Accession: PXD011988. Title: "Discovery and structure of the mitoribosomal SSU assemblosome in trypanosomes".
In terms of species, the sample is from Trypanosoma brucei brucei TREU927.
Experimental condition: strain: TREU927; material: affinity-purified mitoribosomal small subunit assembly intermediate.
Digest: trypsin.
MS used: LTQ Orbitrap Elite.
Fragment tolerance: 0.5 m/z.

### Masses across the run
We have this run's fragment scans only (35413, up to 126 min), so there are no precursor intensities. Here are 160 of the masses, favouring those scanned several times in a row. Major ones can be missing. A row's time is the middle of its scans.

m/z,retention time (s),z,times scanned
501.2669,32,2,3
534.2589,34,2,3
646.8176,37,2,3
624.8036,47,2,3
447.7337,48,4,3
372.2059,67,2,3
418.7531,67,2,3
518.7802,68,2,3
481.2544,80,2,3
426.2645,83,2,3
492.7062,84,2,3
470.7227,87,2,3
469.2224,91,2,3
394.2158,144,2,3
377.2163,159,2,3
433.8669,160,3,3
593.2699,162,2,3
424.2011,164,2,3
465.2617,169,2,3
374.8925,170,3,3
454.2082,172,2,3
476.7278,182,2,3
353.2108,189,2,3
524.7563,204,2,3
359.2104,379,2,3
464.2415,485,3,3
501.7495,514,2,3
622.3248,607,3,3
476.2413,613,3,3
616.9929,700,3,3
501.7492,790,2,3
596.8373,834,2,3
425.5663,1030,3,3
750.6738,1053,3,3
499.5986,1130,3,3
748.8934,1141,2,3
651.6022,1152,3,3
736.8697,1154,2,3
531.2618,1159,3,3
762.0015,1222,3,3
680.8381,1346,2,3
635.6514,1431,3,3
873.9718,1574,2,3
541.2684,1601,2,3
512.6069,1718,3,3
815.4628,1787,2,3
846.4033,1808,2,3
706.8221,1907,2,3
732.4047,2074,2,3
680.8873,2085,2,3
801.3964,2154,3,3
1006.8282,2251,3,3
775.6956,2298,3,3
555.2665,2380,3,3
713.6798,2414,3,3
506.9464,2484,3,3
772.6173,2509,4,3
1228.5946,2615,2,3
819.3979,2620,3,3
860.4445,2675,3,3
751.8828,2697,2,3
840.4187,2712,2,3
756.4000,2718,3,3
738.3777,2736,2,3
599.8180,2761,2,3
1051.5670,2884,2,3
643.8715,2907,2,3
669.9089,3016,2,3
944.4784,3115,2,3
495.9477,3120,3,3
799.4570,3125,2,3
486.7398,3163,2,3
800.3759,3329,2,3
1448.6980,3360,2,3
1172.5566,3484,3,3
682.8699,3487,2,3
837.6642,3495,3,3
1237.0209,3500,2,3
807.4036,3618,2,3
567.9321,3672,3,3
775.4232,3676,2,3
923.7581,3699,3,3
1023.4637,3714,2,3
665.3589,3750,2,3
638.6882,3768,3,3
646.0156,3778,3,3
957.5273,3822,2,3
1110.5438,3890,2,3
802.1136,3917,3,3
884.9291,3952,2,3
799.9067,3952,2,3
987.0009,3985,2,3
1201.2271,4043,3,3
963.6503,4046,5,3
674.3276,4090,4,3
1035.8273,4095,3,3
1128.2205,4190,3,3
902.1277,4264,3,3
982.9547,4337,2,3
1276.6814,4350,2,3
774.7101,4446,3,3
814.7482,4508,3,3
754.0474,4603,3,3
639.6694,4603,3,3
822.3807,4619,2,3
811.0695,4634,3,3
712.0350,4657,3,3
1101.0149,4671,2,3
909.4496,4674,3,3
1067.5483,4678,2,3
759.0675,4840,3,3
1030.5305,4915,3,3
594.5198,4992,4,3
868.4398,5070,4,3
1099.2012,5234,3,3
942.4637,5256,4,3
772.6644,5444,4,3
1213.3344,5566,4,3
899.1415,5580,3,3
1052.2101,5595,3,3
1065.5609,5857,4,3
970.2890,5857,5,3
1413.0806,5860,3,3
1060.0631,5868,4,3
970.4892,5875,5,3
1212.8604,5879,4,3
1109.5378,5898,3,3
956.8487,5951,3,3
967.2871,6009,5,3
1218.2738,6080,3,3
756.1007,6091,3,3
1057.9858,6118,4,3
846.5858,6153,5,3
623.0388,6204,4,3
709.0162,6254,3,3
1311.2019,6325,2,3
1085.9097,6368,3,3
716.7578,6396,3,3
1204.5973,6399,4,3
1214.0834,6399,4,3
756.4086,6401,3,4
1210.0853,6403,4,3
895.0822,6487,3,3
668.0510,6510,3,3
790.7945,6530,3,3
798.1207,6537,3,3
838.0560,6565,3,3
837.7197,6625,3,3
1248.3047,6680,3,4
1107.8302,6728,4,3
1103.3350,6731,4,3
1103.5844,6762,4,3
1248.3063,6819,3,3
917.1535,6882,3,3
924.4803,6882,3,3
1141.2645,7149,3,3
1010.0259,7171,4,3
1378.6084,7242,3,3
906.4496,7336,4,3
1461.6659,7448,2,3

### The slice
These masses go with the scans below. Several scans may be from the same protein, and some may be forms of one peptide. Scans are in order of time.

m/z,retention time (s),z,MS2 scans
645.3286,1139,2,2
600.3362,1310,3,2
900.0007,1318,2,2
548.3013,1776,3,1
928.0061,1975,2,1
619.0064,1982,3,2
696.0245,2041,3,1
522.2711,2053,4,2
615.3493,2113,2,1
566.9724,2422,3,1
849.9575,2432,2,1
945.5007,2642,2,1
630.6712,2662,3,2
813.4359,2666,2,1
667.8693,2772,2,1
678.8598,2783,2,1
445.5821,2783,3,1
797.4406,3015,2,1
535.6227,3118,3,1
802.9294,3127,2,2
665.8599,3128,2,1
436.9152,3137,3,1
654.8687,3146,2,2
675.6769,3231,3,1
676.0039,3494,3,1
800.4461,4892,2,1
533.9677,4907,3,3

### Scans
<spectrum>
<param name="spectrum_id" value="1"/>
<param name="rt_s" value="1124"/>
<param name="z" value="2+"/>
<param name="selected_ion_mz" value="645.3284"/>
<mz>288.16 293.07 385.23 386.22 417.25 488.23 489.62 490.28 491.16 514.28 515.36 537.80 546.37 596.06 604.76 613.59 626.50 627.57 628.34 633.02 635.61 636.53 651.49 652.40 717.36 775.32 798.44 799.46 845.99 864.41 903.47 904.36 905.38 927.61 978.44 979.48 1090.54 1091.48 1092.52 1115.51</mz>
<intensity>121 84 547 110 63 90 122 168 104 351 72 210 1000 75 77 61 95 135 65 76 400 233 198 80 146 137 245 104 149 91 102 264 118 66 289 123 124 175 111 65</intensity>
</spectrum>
Call: VVLNM(+15.99)NDAEIR
Certainty: high, 99%
Fragment matches: y9²⁺ (546.37), y8 (978.44), y9 (1091.48), y6 (717.36), y8 M+1 (979.48), y8²⁺ (489.62), y2 (288.16), y9 M+1 (1092.52), y7 (864.41), y4 (488.23), y10²⁺ (596.06), b10 (1115.51), y3 (417.25)

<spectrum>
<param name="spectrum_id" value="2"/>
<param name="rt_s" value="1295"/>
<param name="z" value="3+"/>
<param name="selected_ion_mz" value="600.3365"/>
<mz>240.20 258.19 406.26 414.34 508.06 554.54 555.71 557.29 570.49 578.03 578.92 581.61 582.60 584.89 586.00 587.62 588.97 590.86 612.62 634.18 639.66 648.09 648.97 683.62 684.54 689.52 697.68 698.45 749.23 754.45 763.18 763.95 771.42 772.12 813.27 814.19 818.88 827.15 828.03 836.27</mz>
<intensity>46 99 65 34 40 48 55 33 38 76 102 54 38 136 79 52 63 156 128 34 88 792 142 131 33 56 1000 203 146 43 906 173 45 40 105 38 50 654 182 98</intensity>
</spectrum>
Call: RQERPITSAALAVMQK
Certainty: high, 99%
Fragment matches: b13²⁺ (697.68), b14²⁺ (763.18), b12²⁺ (648.09), b15²⁺ (827.15), b11²⁺ (612.62), y2-NH3 (258.19), y3 (406.26), y6 (689.52), b10²⁺ (555.71), b4 (570.49), b3 (414.34)

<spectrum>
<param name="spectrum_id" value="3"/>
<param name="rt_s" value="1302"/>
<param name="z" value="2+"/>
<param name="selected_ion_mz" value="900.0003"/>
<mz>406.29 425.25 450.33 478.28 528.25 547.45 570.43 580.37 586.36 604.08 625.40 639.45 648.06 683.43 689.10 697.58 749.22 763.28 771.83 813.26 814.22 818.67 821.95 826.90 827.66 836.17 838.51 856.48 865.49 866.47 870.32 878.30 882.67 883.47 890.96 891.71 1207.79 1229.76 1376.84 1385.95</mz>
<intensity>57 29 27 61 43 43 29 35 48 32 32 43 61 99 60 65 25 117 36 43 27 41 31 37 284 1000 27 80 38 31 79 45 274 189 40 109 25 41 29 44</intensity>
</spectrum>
Call: no peptide assigned

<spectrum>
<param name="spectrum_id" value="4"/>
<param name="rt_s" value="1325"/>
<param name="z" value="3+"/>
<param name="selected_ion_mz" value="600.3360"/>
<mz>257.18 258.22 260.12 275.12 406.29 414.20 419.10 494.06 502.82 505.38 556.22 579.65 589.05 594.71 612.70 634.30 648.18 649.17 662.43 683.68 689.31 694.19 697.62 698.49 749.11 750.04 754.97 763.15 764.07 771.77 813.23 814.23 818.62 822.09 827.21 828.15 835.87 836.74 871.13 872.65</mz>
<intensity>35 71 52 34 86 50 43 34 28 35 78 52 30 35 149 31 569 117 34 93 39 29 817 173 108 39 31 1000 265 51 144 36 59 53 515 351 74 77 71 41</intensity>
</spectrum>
Same precursor as scan 2. Shared peaks include that scan's b3, b11²⁺, b12²⁺, b13²⁺, b14²⁺, b15²⁺, y3 and y6.
Call: RQERPITSAALAVMQK
Certainty: high, 99%
Fragment matches: b14²⁺ (763.15), b13²⁺ (697.62), b12²⁺ (648.18), b15²⁺ (827.21), b11²⁺ (612.70), y15-H2O²⁺ (813.23), y14-H2O²⁺ (749.11), y3 (406.29), y2-NH3 (258.22), y15²⁺ (822.09), b3 (414.20), y6 (689.31), y4 (505.38), y2 (275.12)

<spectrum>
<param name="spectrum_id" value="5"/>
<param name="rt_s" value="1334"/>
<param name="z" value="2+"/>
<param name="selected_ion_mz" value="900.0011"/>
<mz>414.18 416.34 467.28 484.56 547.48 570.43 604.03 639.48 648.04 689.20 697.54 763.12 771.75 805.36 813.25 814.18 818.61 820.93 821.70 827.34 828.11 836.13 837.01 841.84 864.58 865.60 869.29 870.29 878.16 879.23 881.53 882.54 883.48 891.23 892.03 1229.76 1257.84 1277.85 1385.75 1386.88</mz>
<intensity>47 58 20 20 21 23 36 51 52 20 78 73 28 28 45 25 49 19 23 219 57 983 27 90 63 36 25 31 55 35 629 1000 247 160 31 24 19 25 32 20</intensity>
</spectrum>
Same neutral mass as scan 2, at another charge. Shared peaks include scan 2's b3, b4, b15²⁺ and y6.
Call: RQERPITSAALAVMQK
Certainty: high, 99%
Fragment matches: b7 (881.53), b15²⁺ (827.34), precursor-H2O²⁺ (891.23), b7-NH3 (864.58), y8²⁺ (416.34), b3 (414.18), b7-NH3 M+1 (865.60), y13 (1385.75), b12-NH3 (1277.85), y12 (1229.76), b4 (570.43), y6 (689.20), y13 M+1 (1386.88)

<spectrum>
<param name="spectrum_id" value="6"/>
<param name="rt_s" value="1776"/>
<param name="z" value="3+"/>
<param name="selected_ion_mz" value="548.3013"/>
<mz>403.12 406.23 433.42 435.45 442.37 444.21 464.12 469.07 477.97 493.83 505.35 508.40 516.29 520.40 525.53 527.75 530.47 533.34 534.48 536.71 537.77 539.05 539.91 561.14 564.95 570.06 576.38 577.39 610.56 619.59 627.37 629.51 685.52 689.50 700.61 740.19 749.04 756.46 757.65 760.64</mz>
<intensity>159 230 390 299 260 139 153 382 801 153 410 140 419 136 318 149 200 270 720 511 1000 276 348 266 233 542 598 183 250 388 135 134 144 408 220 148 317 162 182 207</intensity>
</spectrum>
Relative to scan 4, the neutral mass is about 156.10 Da lighter. The peaks in common include scan 4's y3, y4 and y6. Shifted by that mass, divided by the ion's charge: scan 4's b11²⁺ to 534.48 (b10²⁺ here), b12²⁺ to 570.06 (b11²⁺ here), b13²⁺ to 619.59 (b12²⁺ here), b15²⁺ to 749.04 (b14²⁺ here).
Call: QERPITSAALAVMQK
Certainty: high, 99%
Fragment matches: b9²⁺ (477.97), b10²⁺ (534.48), y5 (576.38), b11²⁺ (570.06), y4 (505.35), y6 (689.50), b12²⁺ (619.59), b14²⁺ (749.04), b8²⁺ (442.37), b12-H2O²⁺ (610.56), y3 (406.23), y5 M+1 (577.39)

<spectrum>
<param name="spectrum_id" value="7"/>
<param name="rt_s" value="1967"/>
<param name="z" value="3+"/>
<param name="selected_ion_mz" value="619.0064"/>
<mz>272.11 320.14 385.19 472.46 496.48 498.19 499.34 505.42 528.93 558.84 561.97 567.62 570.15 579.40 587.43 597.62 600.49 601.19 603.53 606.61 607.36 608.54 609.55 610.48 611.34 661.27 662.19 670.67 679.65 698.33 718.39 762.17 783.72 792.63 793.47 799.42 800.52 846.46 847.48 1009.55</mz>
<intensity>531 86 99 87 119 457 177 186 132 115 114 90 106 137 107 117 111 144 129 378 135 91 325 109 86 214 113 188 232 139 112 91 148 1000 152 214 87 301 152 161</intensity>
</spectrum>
Call: RLDFEGKPLTSLPEPR
Certainty: high, 99%
Fragment matches: b14²⁺ (792.63), y2 (272.11), y4 (498.19), b7 (846.46), b12²⁺ (679.65), b5 (661.27), y7 (799.42), y9²⁺ (505.42), y4 M+1 (499.34), y9 (1009.55), b7 M+1 (847.48), y6 (698.33), b10²⁺ (579.40), b9²⁺ (528.93), b5 M+1 (662.19), b6 (718.39), b3 (385.19), b8²⁺ (472.46), y7 M+1 (800.52), y5 (611.34)

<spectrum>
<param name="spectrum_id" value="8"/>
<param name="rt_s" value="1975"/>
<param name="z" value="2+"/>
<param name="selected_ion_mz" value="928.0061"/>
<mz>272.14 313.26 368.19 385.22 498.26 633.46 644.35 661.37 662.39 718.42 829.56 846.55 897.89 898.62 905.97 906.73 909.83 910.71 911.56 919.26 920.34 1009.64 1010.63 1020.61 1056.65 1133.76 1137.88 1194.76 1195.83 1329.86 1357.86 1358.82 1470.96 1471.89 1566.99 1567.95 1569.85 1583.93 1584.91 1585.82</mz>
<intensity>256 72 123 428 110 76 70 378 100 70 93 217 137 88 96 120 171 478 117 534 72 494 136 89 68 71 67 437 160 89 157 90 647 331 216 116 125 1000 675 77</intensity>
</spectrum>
Same neutral mass as scan 7, at another charge and at about the same time. The peaks in common include that scan's b3, b5, b6, b7, y2, y4 and y9.
Call: RLDFEGKPLTSLPEPR
Certainty: high, 99%
Fragment matches: b14 (1583.93), b14 M+1 (1584.91), y13 (1470.96), precursor-H2O²⁺ (919.26), y9 (1009.64), y11 (1194.76), b3 (385.22), b5 (661.37), y13 M+1 (1471.89), y2 (272.14), b7 (846.55), b14-NH3 (1566.99), y11 M+1 (1195.83), b12 (1357.86), y9 M+1 (1010.63), b3-NH3 (368.19), b14-NH3 M+1 (1567.95), y4 (498.26), b5 M+1 (662.39), b7-NH3 (829.56), b12 M+1 (1358.82), a12 (1329.86), a5 (633.46), b6 (718.42), b5-NH3 (644.35), b9 (1056.65), y10 (1137.88)

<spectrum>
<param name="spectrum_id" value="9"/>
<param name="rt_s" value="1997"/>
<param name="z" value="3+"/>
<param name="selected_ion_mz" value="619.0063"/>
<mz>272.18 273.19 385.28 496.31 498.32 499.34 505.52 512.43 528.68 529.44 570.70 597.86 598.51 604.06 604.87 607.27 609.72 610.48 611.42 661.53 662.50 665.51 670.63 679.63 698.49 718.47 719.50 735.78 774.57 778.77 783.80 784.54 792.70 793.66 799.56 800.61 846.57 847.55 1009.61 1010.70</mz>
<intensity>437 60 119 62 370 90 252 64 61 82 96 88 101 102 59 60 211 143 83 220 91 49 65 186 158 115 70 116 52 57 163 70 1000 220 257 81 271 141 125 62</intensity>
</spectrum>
The same precursor as scan 7 and at about the same time. Shared peaks include that scan's b14²⁺, y2, y4, y5, y6, y7, y9 and y9²⁺.
Call: RLDFEGKPLTSLPEPR
Certainty: high, 99%
Fragment matches: b14²⁺ (792.70), y2 (272.18), y4 (498.32), b7 (846.57), y7 (799.56), y9²⁺ (505.52), b5 (661.53), b12²⁺ (679.63), y6 (698.49), b7 M+1 (847.55), y9 (1009.61), b3 (385.28), y13²⁺ (735.78), b6 (718.47), y4 M+1 (499.34), y11²⁺ (597.86), y5 (611.42), y7 M+1 (800.61), b6 M+1 (719.50), b12-H2O²⁺ (670.63), y9 M+1 (1010.70), y9-H2O²⁺ (496.31)

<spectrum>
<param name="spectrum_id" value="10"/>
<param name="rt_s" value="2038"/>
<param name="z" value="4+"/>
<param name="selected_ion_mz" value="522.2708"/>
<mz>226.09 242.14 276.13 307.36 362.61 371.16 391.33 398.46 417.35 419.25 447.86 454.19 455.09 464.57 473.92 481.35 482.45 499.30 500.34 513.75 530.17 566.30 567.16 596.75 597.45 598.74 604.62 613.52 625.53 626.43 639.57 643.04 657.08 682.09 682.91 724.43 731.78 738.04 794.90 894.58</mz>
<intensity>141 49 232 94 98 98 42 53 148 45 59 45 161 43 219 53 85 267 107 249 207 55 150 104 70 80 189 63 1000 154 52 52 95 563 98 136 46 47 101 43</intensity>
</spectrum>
Call: C(+57.02)PIQPQLGFVHALPHDTR
Certainty: high, 99%
Fragment matches: y11²⁺ or y5 (625.53), y12²⁺ (682.09), b4 (499.30), y2 (276.13), y8²⁺ (473.92), y14³⁺ (530.17), b16³⁺ or y16-H2O³⁺ (604.62), y12³⁺ (455.09), y11³⁺ (417.35), b6 (724.43), b4 M+1 (500.34), y10²⁺ (596.75), y14²⁺ (794.90), b3 (371.16), b4-H2O (481.35), y10³⁺ (398.46), b11²⁺ (639.57), y17³⁺ (643.04), b13²⁺ (731.78), b8 (894.58), y3 (391.33)

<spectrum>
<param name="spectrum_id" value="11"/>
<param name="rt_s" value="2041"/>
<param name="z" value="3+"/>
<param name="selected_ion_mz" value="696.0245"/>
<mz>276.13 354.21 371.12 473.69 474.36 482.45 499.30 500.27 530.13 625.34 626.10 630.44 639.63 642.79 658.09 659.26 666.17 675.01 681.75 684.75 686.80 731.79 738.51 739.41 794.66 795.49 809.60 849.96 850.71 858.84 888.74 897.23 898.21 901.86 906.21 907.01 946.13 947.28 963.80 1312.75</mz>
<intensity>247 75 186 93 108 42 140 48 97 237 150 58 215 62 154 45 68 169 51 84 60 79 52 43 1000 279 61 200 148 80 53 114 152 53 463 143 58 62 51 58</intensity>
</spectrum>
Same neutral mass as scan 10, at another charge and at about the same time. The peaks in common include that scan's b4, b11²⁺, y2, y8²⁺, y12²⁺, y14²⁺, y14³⁺ and y17³⁺.
Call: C(+57.02)PIQPQLGFVHALPHDTR
Certainty: high, 99%
Fragment matches: y14²⁺ (794.66), b16²⁺ (906.21), y2 (276.13), y5 (625.34), b11²⁺ (639.63), b3 (371.12), b12²⁺ (675.01), b4 (499.30), b16-H2O²⁺ (897.23), y14³⁺ (530.13), y8²⁺ (473.69), y15²⁺ (858.84), y17³⁺ (642.79), b11-H2O²⁺ (630.44), y6 (738.51), y12²⁺ (681.75), y17²⁺ (963.80), b4 M+1 (500.27)

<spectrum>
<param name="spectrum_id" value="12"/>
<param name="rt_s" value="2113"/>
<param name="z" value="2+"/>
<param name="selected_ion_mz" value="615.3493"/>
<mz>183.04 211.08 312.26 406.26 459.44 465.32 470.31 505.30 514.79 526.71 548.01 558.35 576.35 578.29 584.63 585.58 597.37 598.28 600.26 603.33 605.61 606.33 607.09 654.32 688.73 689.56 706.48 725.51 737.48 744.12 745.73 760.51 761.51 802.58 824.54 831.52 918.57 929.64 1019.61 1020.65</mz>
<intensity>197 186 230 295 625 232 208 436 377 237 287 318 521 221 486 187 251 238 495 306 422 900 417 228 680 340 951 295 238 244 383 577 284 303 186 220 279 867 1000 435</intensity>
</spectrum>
Relative to scan 6, the neutral mass is about 413.20 Da lighter. Recurring here: that scan's y3, y4 and y5.
Call: PITSAALAVMQK
Certainty: high, 99%
Fragment matches: y10 (1019.61), precursor-H2O²⁺ (606.33), y7 (760.51), y5 (576.35), y4 (505.30), y10 M+1 (1020.65), y5-H2O (558.35), y3 (406.26), b8 (725.51), y7 M+1 (761.51), y9 (918.57), b3 (312.26), b7 (654.32), y8 (831.52), b5 (470.31), b2 (211.08), b9 (824.54)

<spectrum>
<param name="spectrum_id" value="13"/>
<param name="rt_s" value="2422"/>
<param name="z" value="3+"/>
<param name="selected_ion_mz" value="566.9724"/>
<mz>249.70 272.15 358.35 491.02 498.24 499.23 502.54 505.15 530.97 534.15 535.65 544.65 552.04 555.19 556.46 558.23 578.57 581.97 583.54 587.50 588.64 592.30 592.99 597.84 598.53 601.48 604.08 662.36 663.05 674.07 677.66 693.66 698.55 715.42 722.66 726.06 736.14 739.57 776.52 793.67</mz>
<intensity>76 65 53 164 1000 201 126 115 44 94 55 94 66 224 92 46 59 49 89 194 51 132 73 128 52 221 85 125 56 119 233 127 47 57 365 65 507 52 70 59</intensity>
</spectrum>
Relative to scan 9, the neutral mass is about 156.10 Da lighter. Shared peaks include scan 9's y2, y4, y6, y11²⁺ and y13²⁺. Moved by the same mass, divided by the ion's charge: scan 9's b5 to 505.15 (b4 here), b12²⁺ to 601.48 (b11²⁺ here).
Call: LDFEGKPLTSLPEPR
Certainty: high, 99%
Fragment matches: y4 (498.24), y13²⁺ (736.14), b11²⁺ (601.48), y4 M+1 (499.23), y13³⁺ (491.02), b11-H2O²⁺ (592.30), y11²⁺ (597.84), y12²⁺ or a6 (662.36), b4 (505.15), b10²⁺ (544.65), y4²⁺ (249.70), y2 (272.15), y14²⁺ (793.67), y6 (698.55)

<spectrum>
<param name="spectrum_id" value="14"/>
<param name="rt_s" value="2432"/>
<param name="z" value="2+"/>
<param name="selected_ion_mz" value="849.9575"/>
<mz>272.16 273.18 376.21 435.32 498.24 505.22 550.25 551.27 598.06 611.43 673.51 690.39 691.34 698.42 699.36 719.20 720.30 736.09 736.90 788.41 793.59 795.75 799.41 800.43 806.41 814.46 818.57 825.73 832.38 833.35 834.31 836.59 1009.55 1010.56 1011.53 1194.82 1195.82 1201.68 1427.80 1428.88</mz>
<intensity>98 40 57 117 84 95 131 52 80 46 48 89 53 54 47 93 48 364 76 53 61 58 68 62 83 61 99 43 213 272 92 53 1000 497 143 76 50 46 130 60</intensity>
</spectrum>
Same neutral mass as scan 13, in a different charge state and at about the same time. The peaks in common include that scan's b4, y2, y4, y6, y11²⁺, y13²⁺ and y14²⁺.
Call: LDFEGKPLTSLPEPR
Certainty: high, 99%
Fragment matches: y9 (1009.55), y9 M+1 (1010.56), y13²⁺ (736.09), b13 (1427.80), y2 (272.16), b4 (505.22), b6 (690.39), y4 (498.24), y11²⁺ (598.06), y11 (1194.82), y7 (799.41), y14²⁺ (793.59), b13 M+1 (1428.88), b3 (376.21), y6 (698.42), b6 M+1 (691.34), y11 M+1 (1195.82), b6-NH3 (673.51), y5 (611.43), b11 (1201.68)

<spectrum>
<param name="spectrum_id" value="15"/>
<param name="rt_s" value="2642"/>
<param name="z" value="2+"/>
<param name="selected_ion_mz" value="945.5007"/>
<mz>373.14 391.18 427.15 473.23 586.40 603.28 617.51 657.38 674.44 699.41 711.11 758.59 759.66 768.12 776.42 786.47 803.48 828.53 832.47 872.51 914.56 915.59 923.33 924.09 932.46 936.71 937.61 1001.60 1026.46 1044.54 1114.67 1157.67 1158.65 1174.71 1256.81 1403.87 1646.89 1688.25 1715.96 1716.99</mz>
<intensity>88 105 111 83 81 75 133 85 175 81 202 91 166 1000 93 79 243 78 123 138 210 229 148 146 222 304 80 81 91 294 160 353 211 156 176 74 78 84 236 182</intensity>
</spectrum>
Call: IIENFVLEEETIRER
Certainty: high, 99%
Fragment matches: y12²⁺ (768.12), y9-NH3 (1157.67), precursor-H2O²⁺ (936.71), y8-NH3 (1044.54), y6 (803.48), b14 (1715.96), y7-NH3 (915.59), y7 (932.46), y9-NH3 M+1 (1158.65), y7-H2O (914.56), y11²⁺ (711.11), b14 M+1 (1716.99), y5 (674.44), y9 (1174.71), b5 (617.51), y13²⁺ (832.47), y5-NH3 (657.38), b6-NH3 (699.41), y6-NH3 (786.47), y13-NH3 (1646.89), y11-NH3 (1403.87)

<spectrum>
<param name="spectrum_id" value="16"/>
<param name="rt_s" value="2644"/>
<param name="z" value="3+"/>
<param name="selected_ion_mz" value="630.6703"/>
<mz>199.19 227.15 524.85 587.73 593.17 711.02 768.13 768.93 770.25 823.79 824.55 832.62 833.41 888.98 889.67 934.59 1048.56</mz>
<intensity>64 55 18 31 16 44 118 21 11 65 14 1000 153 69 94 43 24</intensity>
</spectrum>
The same neutral mass as scan 15, in a different charge state and at about the same time. Recurring here: that scan's y11²⁺, y12²⁺ and y13²⁺.
Call: IIENFVLEEETIRER
Certainty: fairly high, 90%
Fragment matches: y13²⁺ (832.62), y12²⁺ (768.13), y14²⁺ (888.98), a2 (199.19), b2 (227.15), y11²⁺ (711.02), y9²⁺ (587.73)

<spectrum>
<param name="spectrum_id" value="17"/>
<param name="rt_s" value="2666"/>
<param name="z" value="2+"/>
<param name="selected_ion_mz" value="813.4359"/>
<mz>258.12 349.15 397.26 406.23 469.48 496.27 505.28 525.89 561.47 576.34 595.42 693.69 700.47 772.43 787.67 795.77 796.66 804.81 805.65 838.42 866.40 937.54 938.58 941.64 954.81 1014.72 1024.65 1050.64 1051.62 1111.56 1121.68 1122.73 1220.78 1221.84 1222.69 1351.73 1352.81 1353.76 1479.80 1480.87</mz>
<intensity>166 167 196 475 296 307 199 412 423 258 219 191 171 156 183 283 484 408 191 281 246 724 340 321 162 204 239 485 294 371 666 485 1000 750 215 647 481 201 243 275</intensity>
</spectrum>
Against scan 6, the neutral mass is about 17.02 Da lighter. The peaks in common include that scan's y3, y4 and y5. Shifted by that mass, divided by the ion's charge: that scan's b9²⁺ to 469.48, b10²⁺ to 525.89, b11²⁺ to 561.47.
Call: (-17.03)-QERPITSAALAVMQK
Certainty: high, 99%
Fragment matches: b12 (1220.78), b12 M+1 (1221.84), b9 (937.54), b11 (1121.68), b13 (1351.73), b10 (1050.64), b11 M+1 (1122.73), b13 M+1 (1352.81), y3 (406.23), b11²⁺ (561.47), b10²⁺ (525.89), precursor-H2O²⁺ (804.81), b9 M+1 (938.58), b9²⁺ (469.48), b10 M+1 (1051.62), b14 M+1 (1480.87), y5 (576.34), b8 (866.40), b14 (1479.80), y4 (505.28), b3 (397.26), y13²⁺ (693.69), y2-NH3 (258.12)

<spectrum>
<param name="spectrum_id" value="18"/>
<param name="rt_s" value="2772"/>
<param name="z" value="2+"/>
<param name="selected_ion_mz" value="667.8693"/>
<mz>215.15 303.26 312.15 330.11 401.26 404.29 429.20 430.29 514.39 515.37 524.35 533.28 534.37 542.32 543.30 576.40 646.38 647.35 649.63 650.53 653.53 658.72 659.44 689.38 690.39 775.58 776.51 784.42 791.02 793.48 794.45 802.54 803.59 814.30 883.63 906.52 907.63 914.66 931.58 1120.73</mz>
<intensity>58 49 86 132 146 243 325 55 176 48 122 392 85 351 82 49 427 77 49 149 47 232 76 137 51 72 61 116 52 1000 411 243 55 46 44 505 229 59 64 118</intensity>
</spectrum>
Call: LTDVIFLETQR
Certainty: high, 99%
Fragment matches: y6 (793.48), y7 (906.52), y5 (646.38), y6 M+1 (794.45), y4 (533.28), b5 (542.32), b4 (429.20), y3 (404.29), b7 (802.54), precursor-H2O²⁺ (658.72), y7 M+1 (907.63), a5 (514.39), a4 (401.26), b6 (689.38), b3 (330.11), b5-H2O (524.35), y9 (1120.73), b7-H2O (784.42), b3-H2O (312.15), y4 M+1 (534.37), b5 M+1 (543.30), y5 M+1 (647.35), b8 (931.58), b2 (215.15), b7 M+1 (803.59), b4 M+1 (430.29), b6 M+1 (690.39), y2 (303.26)

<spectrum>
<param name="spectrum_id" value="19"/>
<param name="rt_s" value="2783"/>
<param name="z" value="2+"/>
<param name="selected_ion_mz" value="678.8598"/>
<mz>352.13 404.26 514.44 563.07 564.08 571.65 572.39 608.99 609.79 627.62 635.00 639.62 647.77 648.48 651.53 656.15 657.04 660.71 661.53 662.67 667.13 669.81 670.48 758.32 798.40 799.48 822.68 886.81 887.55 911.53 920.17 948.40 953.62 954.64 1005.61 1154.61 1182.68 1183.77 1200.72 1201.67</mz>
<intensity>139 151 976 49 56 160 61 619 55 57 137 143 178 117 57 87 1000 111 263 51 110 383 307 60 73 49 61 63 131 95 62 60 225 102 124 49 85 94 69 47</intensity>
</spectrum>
Compared with scan 18, the neutral mass is about 21.98 Da heavier. Recurring here: that scan's y3. Moved by the same mass: that scan's b3 to 352.13, b8 to 953.62.
Call: LTDVIFLETQR, carrying a sodium ion in place of a proton (+21.982 Da) at an undetermined site
Certainty: fairly high, 90%
Fragment matches: precursor-H2O²⁺ (669.81), b8 (953.62), y3 (404.26), b3 (352.13), y8 (1005.61), b8 M+1 (954.64), b10 (1182.68), a10 (1154.61)

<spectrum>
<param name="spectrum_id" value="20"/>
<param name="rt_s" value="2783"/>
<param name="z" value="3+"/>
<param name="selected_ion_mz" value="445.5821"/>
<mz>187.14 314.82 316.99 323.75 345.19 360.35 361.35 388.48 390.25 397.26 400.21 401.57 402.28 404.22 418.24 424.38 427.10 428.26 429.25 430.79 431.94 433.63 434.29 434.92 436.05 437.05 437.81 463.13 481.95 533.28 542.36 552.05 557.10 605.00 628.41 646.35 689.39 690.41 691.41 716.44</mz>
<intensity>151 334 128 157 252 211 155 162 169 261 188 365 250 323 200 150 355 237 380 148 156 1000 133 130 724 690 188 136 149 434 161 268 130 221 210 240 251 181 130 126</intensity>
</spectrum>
The same neutral mass as scan 18, in a different charge state and at about the same time. Recurring here: that scan's b4, b5, b6, y3, y4 and y5.
Call: LTDVIFLETQR
Certainty: high, 99%
Fragment matches: y4 (533.28), b4 (429.25), b7²⁺ (401.57), y3 (404.22), y6²⁺ (397.26), b6²⁺ (345.19), b6 (689.39), y5 (646.35), b5 (542.36), y5²⁺ (323.75), a2 (187.14)

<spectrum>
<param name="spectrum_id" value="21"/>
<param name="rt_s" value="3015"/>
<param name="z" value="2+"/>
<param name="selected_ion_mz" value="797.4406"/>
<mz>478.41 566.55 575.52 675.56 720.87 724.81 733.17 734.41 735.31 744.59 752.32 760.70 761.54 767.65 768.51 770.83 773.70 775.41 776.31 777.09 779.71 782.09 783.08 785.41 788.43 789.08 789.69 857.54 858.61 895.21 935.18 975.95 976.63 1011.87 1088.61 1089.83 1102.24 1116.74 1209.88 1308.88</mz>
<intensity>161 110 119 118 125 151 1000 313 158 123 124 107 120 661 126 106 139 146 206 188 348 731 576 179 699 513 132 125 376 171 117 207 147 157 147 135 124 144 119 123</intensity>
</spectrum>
Call: ERVIYQVVEGVFR
Certainty: fairly high, 90%
Fragment matches: y12²⁺ (733.17), precursor-H2O²⁺ (788.43), y4 (478.41), b9 (1116.74), y11 (1308.88), a6 (761.54), y10 (1209.88)

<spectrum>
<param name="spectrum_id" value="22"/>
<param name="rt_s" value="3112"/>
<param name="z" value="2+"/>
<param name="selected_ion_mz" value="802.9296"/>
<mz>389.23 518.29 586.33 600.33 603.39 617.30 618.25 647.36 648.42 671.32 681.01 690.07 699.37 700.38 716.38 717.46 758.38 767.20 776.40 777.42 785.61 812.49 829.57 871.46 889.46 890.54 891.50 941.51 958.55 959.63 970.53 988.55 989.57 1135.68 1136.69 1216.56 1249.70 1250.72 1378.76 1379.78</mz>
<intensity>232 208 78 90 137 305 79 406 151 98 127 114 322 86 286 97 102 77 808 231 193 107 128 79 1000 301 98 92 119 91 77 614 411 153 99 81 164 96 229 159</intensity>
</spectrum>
Against scan 15, the neutral mass is about 285.14 Da lighter. Recurring here: scan 15's b5. Moved by the same mass, divided by the ion's charge: scan 15's y5 to 389.23 (y3 here), y6 to 518.29 (y4 here), y7 to 647.36 (y5 here), y9 to 889.46 (y7 here), y13²⁺ to 690.07 (y11²⁺ here).
Call: IIENFVLEEETIR
Certainty: high, 99%
Fragment matches: y7 (889.46), y6 (776.40), y8 (988.55), y8 M+1 (989.57), y5 (647.36), b6-NH3 (699.37), b5 (617.30), y7 M+1 (890.54), b6 (716.38), y3 (389.23), y6 M+1 (777.42), y11 (1378.76), y4 (518.29), y10 (1249.70), y11 M+1 (1379.78), y9 (1135.68), y5 M+1 (648.42), b7 (829.57), y11-H2O²⁺ (681.01), b8 (958.55), y11²⁺ (690.07), b7-NH3 (812.49), y6-H2O (758.38), y9 M+1 (1136.69), b6 M+1 (717.46), y10 M+1 (1250.72), b8-NH3 (941.51), b8 M+1 (959.63), b5-NH3 (600.33), b6-NH3 M+1 (700.38), b10 (1216.56), b5 M+1 (618.25), y7-H2O (871.46), y8-H2O (970.53)

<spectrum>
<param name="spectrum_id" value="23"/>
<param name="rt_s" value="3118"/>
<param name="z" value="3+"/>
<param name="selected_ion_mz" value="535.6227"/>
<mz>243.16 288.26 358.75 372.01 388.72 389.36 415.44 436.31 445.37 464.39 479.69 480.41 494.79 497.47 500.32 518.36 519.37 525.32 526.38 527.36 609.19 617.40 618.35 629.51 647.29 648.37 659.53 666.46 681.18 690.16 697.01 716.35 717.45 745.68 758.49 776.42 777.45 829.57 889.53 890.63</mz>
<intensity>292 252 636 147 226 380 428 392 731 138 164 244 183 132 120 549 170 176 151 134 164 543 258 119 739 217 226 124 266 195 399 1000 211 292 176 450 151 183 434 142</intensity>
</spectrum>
Same neutral mass as scan 22, in a different charge state and at about the same time. Shared peaks include that scan's b5, b7, y3, y4, y5, y6, y7 and y11²⁺.
Call: IIENFVLEEETIR
Certainty: high, 99%
Fragment matches: b12²⁺ or b6 (716.35), y5 (647.29), y7²⁺ (445.37), b6²⁺ (358.75), y4 (518.36), b5 (617.40), y6 (776.42), y7 (889.53), b7²⁺ (415.44), y3 (389.36), b5 M+1 (618.35), y2 (288.26), y6²⁺ (388.72), b11²⁺ (659.53), y5 M+1 (648.37), y11²⁺ (690.16), b7 (829.57), y8²⁺ (494.79), y4 M+1 (519.37), b10²⁺ (609.19), b8²⁺ (479.69), y6 M+1 (777.45), y7 M+1 (890.63), y4-H2O (500.32)

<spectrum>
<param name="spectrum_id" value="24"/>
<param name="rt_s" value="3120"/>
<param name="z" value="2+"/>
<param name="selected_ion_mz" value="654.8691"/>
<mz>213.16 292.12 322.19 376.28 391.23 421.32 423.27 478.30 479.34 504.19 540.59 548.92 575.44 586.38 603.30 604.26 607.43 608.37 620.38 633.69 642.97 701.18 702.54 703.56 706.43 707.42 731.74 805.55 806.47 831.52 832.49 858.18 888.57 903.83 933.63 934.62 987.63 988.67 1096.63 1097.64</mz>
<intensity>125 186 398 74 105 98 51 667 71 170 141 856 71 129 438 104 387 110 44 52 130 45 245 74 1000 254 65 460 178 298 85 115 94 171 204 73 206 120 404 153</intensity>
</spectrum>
Call: VIYQVVEGVFR
Certainty: high, 99%
Fragment matches: y6 (706.43), y9²⁺ (548.92), y4 (478.30), y7 (805.55), b5 (603.30), y9 (1096.63), y2 (322.19), y5 (607.43), b7 (831.52), y6 M+1 (707.42), b6 (702.54), b9 (987.63), y8 (933.63), y7 M+1 (806.47), b4 (504.19), y9 M+1 (1097.64), b5-NH3 (586.38), b2 (213.16), b9 M+1 (988.67), y5 M+1 (608.37), b5 M+1 (604.26), y3 (421.32), b8 (888.57), b7 M+1 (832.49), b6 M+1 (703.56), b3 (376.28), y8 M+1 (934.62), a5 (575.44), y4 M+1 (479.34)

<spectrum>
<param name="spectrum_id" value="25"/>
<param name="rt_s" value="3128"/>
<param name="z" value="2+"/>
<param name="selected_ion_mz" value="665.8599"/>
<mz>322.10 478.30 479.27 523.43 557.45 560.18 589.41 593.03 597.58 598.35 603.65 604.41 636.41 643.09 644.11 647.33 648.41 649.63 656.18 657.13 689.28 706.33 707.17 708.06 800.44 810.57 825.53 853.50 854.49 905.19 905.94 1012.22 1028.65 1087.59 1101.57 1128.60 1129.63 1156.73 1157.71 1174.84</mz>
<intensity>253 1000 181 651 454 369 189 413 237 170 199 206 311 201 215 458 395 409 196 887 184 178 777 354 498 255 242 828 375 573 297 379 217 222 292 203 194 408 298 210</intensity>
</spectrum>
Compared with scan 24, this peptide measures about 21.98 Da heavier. Recurring here: scan 24's y2 and y4. Moved by the same mass, divided by the ion's charge: scan 24's b7 to 853.50, y9²⁺ to 560.18.
Call: VIYQVVEGVFR and a sodium ion in place of a proton (+21.982 Da), position not fixed by the fragments
Certainty: fairly high, 90%
Fragment matches: y4 (478.30), precursor-H2O²⁺ (657.13), b7 (853.50), b10 (1156.73), b7 M+1 (854.49), y9²⁺ (560.18), b10 M+1 (1157.71), y9-NH3 (1101.57), y2 (322.10), a7 (825.53), a10 (1128.60), y4 M+1 (479.27)

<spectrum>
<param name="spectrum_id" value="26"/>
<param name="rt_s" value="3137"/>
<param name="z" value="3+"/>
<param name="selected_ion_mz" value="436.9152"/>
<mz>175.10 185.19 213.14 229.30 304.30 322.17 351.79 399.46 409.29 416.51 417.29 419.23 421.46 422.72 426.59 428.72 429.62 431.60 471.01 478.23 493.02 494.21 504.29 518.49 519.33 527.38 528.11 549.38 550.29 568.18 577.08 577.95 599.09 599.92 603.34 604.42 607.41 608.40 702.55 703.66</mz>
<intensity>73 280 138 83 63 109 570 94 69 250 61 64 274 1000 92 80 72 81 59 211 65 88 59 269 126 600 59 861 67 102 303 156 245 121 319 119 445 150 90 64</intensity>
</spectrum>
The same neutral mass as scan 24, at another charge and at about the same time. The peaks in common include that scan's b2, b4, b5, b6, y2, y4 and y5.
Call: VIYQVVEGVFR
Certainty: high, 99%
Fragment matches: b6²⁺ (351.79), y5 (607.41), b5 (603.34), a2 (185.19), b7²⁺ (416.51), y4 (478.23), y5 M+1 (608.40), b2 (213.14), b5 M+1 (604.42), y2 (322.17), b6 (702.55), b9²⁺ (494.21), y1 (175.10), b4 (504.29)

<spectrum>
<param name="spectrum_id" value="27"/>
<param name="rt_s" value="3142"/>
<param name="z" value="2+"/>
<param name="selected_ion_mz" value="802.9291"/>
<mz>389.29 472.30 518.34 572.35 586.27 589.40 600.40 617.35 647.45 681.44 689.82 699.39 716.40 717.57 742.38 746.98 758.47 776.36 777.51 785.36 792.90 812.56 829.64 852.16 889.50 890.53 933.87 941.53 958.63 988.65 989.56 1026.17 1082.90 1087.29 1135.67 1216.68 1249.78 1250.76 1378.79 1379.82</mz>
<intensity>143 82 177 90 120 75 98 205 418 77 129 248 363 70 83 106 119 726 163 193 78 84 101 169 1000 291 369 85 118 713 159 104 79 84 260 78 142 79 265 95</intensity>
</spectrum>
Same precursor as scan 22. Shared peaks include scan 22's y5, y6, y7, y8, y9, y10, y11 and y11²⁺.
Call: IIENFVLEEETIR
Certainty: high, 99%
Fragment matches: y7 (889.50), y6 (776.36), y8 (988.65), y5 (647.45), b6 (716.40), y7 M+1 (890.53), y11 (1378.79), y9 (1135.67), b6-NH3 (699.39), b5 (617.35), y4 (518.34), y6 M+1 (777.51), y8 M+1 (989.56), y3 (389.29), y10 (1249.78), y11²⁺ (689.82), y6-H2O (758.47), b8 (958.63), b7 (829.64), b5-NH3 (600.40), y11 M+1 (1379.82), b8-NH3 (941.53), b7-NH3 (812.56), y10 M+1 (1250.76), b10 (1216.68), a5 (589.40), b6 M+1 (717.57)

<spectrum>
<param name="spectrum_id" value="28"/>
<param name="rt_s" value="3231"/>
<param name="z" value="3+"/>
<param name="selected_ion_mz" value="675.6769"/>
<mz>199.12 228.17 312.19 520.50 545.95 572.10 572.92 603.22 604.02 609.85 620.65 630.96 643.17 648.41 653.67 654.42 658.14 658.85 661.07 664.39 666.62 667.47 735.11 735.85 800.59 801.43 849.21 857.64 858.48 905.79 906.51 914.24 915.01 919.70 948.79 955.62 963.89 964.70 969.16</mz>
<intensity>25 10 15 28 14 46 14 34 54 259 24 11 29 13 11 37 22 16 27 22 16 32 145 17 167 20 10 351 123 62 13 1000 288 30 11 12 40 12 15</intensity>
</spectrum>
Against scan 1, this peptide measures about 735.37 Da heavier. Moved by the same mass, divided by the ion's charge: scan 1's y8²⁺ to 857.64 (y14²⁺ here), y9²⁺ to 914.24 (y15²⁺ here), y10²⁺ to 963.89 (y16²⁺ here).
Call: VVLNMNDAEIREYLMSK
Certainty: high, 99%
Fragment matches: y15²⁺ (914.24), y14²⁺ (857.64), y15³⁺ (609.85), y13²⁺ (800.59), y12²⁺ (735.11), y14³⁺ (572.10), y16²⁺ (963.89), b6-NH3 (654.42), y8²⁺ (520.50), b2 (199.12), y10²⁺ (620.65)

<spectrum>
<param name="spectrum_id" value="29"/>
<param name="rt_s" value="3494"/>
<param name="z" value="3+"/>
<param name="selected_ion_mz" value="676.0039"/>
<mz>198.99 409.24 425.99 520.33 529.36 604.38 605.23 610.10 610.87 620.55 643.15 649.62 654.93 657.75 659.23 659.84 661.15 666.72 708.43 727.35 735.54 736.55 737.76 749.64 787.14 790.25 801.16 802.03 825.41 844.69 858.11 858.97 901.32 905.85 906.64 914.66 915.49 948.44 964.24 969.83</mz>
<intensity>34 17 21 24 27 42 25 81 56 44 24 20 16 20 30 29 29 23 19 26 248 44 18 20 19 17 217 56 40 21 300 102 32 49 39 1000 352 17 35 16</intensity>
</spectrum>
Against scan 28, this peptide measures about 0.98 Da heavier. Shared peaks include scan 28's b2, y8²⁺, y12²⁺, y14²⁺, y15²⁺, y15³⁺ and y16²⁺.
Call: VVLNMN(+0.98)DAEIREYLMSK
Certainty: medium, 65%
Next best: anything else [very low, 35%]
Fragment matches: y15²⁺ (914.66), y14²⁺ (858.11), y12²⁺ (735.54), y13²⁺ (801.16), y15³⁺ (610.10), y16²⁺ (964.24), b2 (198.99), a5 (529.36), y8²⁺ (520.33), y16³⁺ (643.15)

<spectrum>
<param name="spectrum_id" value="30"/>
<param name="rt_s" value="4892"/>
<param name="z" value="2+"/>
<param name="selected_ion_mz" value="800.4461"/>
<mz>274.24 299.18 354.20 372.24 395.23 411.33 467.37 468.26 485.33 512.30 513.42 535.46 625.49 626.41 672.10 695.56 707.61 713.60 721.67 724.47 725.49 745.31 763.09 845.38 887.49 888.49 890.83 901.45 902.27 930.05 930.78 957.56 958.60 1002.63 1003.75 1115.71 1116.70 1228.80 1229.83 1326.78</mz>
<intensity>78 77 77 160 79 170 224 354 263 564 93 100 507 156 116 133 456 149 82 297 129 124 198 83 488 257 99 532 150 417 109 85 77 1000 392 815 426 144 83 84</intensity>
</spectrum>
Call: SVANIIDYVLTHVR
Certainty: high, 99%
Fragment matches: y8 (1002.63), y9 (1115.71), y4 (512.30), y5 (625.49), y7 (887.49), y12²⁺ (707.61), y9 M+1 (1116.70), y8 M+1 (1003.75), b5-NH3 (468.26), y6 (724.47), b5 (485.33), y7 M+1 (888.49), b5-H2O (467.37), y3 (411.33), b4 (372.24), y5 M+1 (626.41), b7 or b13²⁺ (713.60), y10 (1228.80), y6 M+1 (725.49), y11²⁺ (672.10), y4 M+1 (513.42), b9-H2O (957.56), b12 (1326.78), y10 M+1 (1229.83), y2 (274.24), b4-H2O (354.20)

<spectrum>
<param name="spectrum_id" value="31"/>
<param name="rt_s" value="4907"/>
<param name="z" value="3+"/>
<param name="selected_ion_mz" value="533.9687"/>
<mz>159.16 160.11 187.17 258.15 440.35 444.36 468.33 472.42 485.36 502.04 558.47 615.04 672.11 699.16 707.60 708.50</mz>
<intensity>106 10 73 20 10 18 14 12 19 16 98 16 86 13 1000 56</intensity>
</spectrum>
Call: SVANIIDYVLTHVR
Certainty: fairly high, 90%
Fragment matches: y12²⁺ (707.60), a2 (159.16), y9²⁺ (558.47), y11²⁺ (672.11), b2 (187.17)

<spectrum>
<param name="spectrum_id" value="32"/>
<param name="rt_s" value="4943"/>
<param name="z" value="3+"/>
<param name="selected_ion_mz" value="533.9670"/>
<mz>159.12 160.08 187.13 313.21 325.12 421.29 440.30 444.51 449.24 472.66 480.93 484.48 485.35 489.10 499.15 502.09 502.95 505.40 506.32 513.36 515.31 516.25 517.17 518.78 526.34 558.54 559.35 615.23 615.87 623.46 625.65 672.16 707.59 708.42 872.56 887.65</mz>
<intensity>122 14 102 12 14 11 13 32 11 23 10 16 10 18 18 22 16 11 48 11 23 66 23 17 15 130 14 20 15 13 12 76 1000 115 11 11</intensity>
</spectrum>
The same precursor as scan 31. Shared peaks include scan 31's b2, y9²⁺, y11²⁺ and y12²⁺.
Call: SVANIIDYVLTHVR
Certainty: high, 99%
Fragment matches: y12²⁺ (707.59), y9²⁺ (558.54), a2 (159.12), b2 (187.13), y11²⁺ (672.16), y7²⁺ (444.51), y8²⁺ (502.09), y10²⁺ (615.23)

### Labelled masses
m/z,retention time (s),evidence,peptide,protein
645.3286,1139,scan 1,VVLNM(+15.99)NDAEIR,Uncharacterized protein (Q383M2)
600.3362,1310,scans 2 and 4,RQERPITSAALAVMQK,Uncharacterized protein (Q383M2)
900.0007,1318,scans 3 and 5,RQERPITSAALAVMQK,Uncharacterized protein (Q383M2)
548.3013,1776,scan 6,QERPITSAALAVMQK,Uncharacterized protein (Q383M2)
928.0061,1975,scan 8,RLDFEGKPLTSLPEPR,Uncharacterized protein (Q383M2)
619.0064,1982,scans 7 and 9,RLDFEGKPLTSLPEPR,Uncharacterized protein (Q383M2)
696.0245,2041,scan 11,C(+57.02)PIQPQLGFVHALPHDTR,Uncharacterized protein (Q383M2)
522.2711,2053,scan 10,C(+57.02)PIQPQLGFVHALPHDTR,Uncharacterized protein (Q383M2)
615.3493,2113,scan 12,PITSAALAVMQK,Uncharacterized protein (Q383M2)
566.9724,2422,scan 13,LDFEGKPLTSLPEPR,Uncharacterized protein (Q383M2)
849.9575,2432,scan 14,LDFEGKPLTSLPEPR,Uncharacterized protein (Q383M2)
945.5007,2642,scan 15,IIENFVLEEETIRER,Uncharacterized protein (Q383M2)
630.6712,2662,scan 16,IIENFVLEEETIRER,Uncharacterized protein (Q383M2)
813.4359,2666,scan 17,(-17.03)-QERPITSAALAVMQK,Uncharacterized protein (Q383M2)
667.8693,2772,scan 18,LTDVIFLETQR,Uncharacterized protein (Q383M2)
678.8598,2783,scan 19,"LTDVIFLETQR and a sodium ion in place of a proton (+21.982 Da), position not fixed by the fragments",Uncharacterized protein (Q383M2)
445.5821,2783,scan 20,LTDVIFLETQR,Uncharacterized protein (Q383M2)
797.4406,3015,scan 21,ERVIYQVVEGVFR,Uncharacterized protein (Q383M2)
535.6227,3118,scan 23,IIENFVLEEETIR,Uncharacterized protein (Q383M2)
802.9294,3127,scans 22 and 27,IIENFVLEEETIR,Uncharacterized protein (Q383M2)
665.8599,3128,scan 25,VIYQVVEGVFR with a sodium ion in place of a proton (+21.982 Da) (unlocalised),Uncharacterized protein (Q383M2)
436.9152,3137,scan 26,VIYQVVEGVFR,Uncharacterized protein (Q383M2)
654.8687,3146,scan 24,VIYQVVEGVFR,Uncharacterized protein (Q383M2)
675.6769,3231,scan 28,VVLNMNDAEIREYLMSK,Uncharacterized protein (Q383M2)
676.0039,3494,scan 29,VVLNMN(+0.98)DAEIREYLMSK (uncertain),"Uncharacterized protein (Q383M2), if the peptide is right"
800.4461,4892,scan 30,SVANIIDYVLTHVR,Uncharacterized protein (Q383M2)
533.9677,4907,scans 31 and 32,SVANIIDYVLTHVR,Uncharacterized protein (Q383M2)

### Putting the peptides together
- Scans 1, 2, 4, 5, 6, 7, 8, 9, 10, 11, 12, 13, 14, 15, 16, 17, 18, 19, 20, 21, 22, 23, 24, 25, 26, 27, 28, 30, 31 and 32: 14 peptides of Uncharacterized protein (Tb11.01.2340, Q383M2). These scans cover residues 117-144, 151-192, 205-218 and 228-261 of its 333 residues. Scan 29 may belong here too.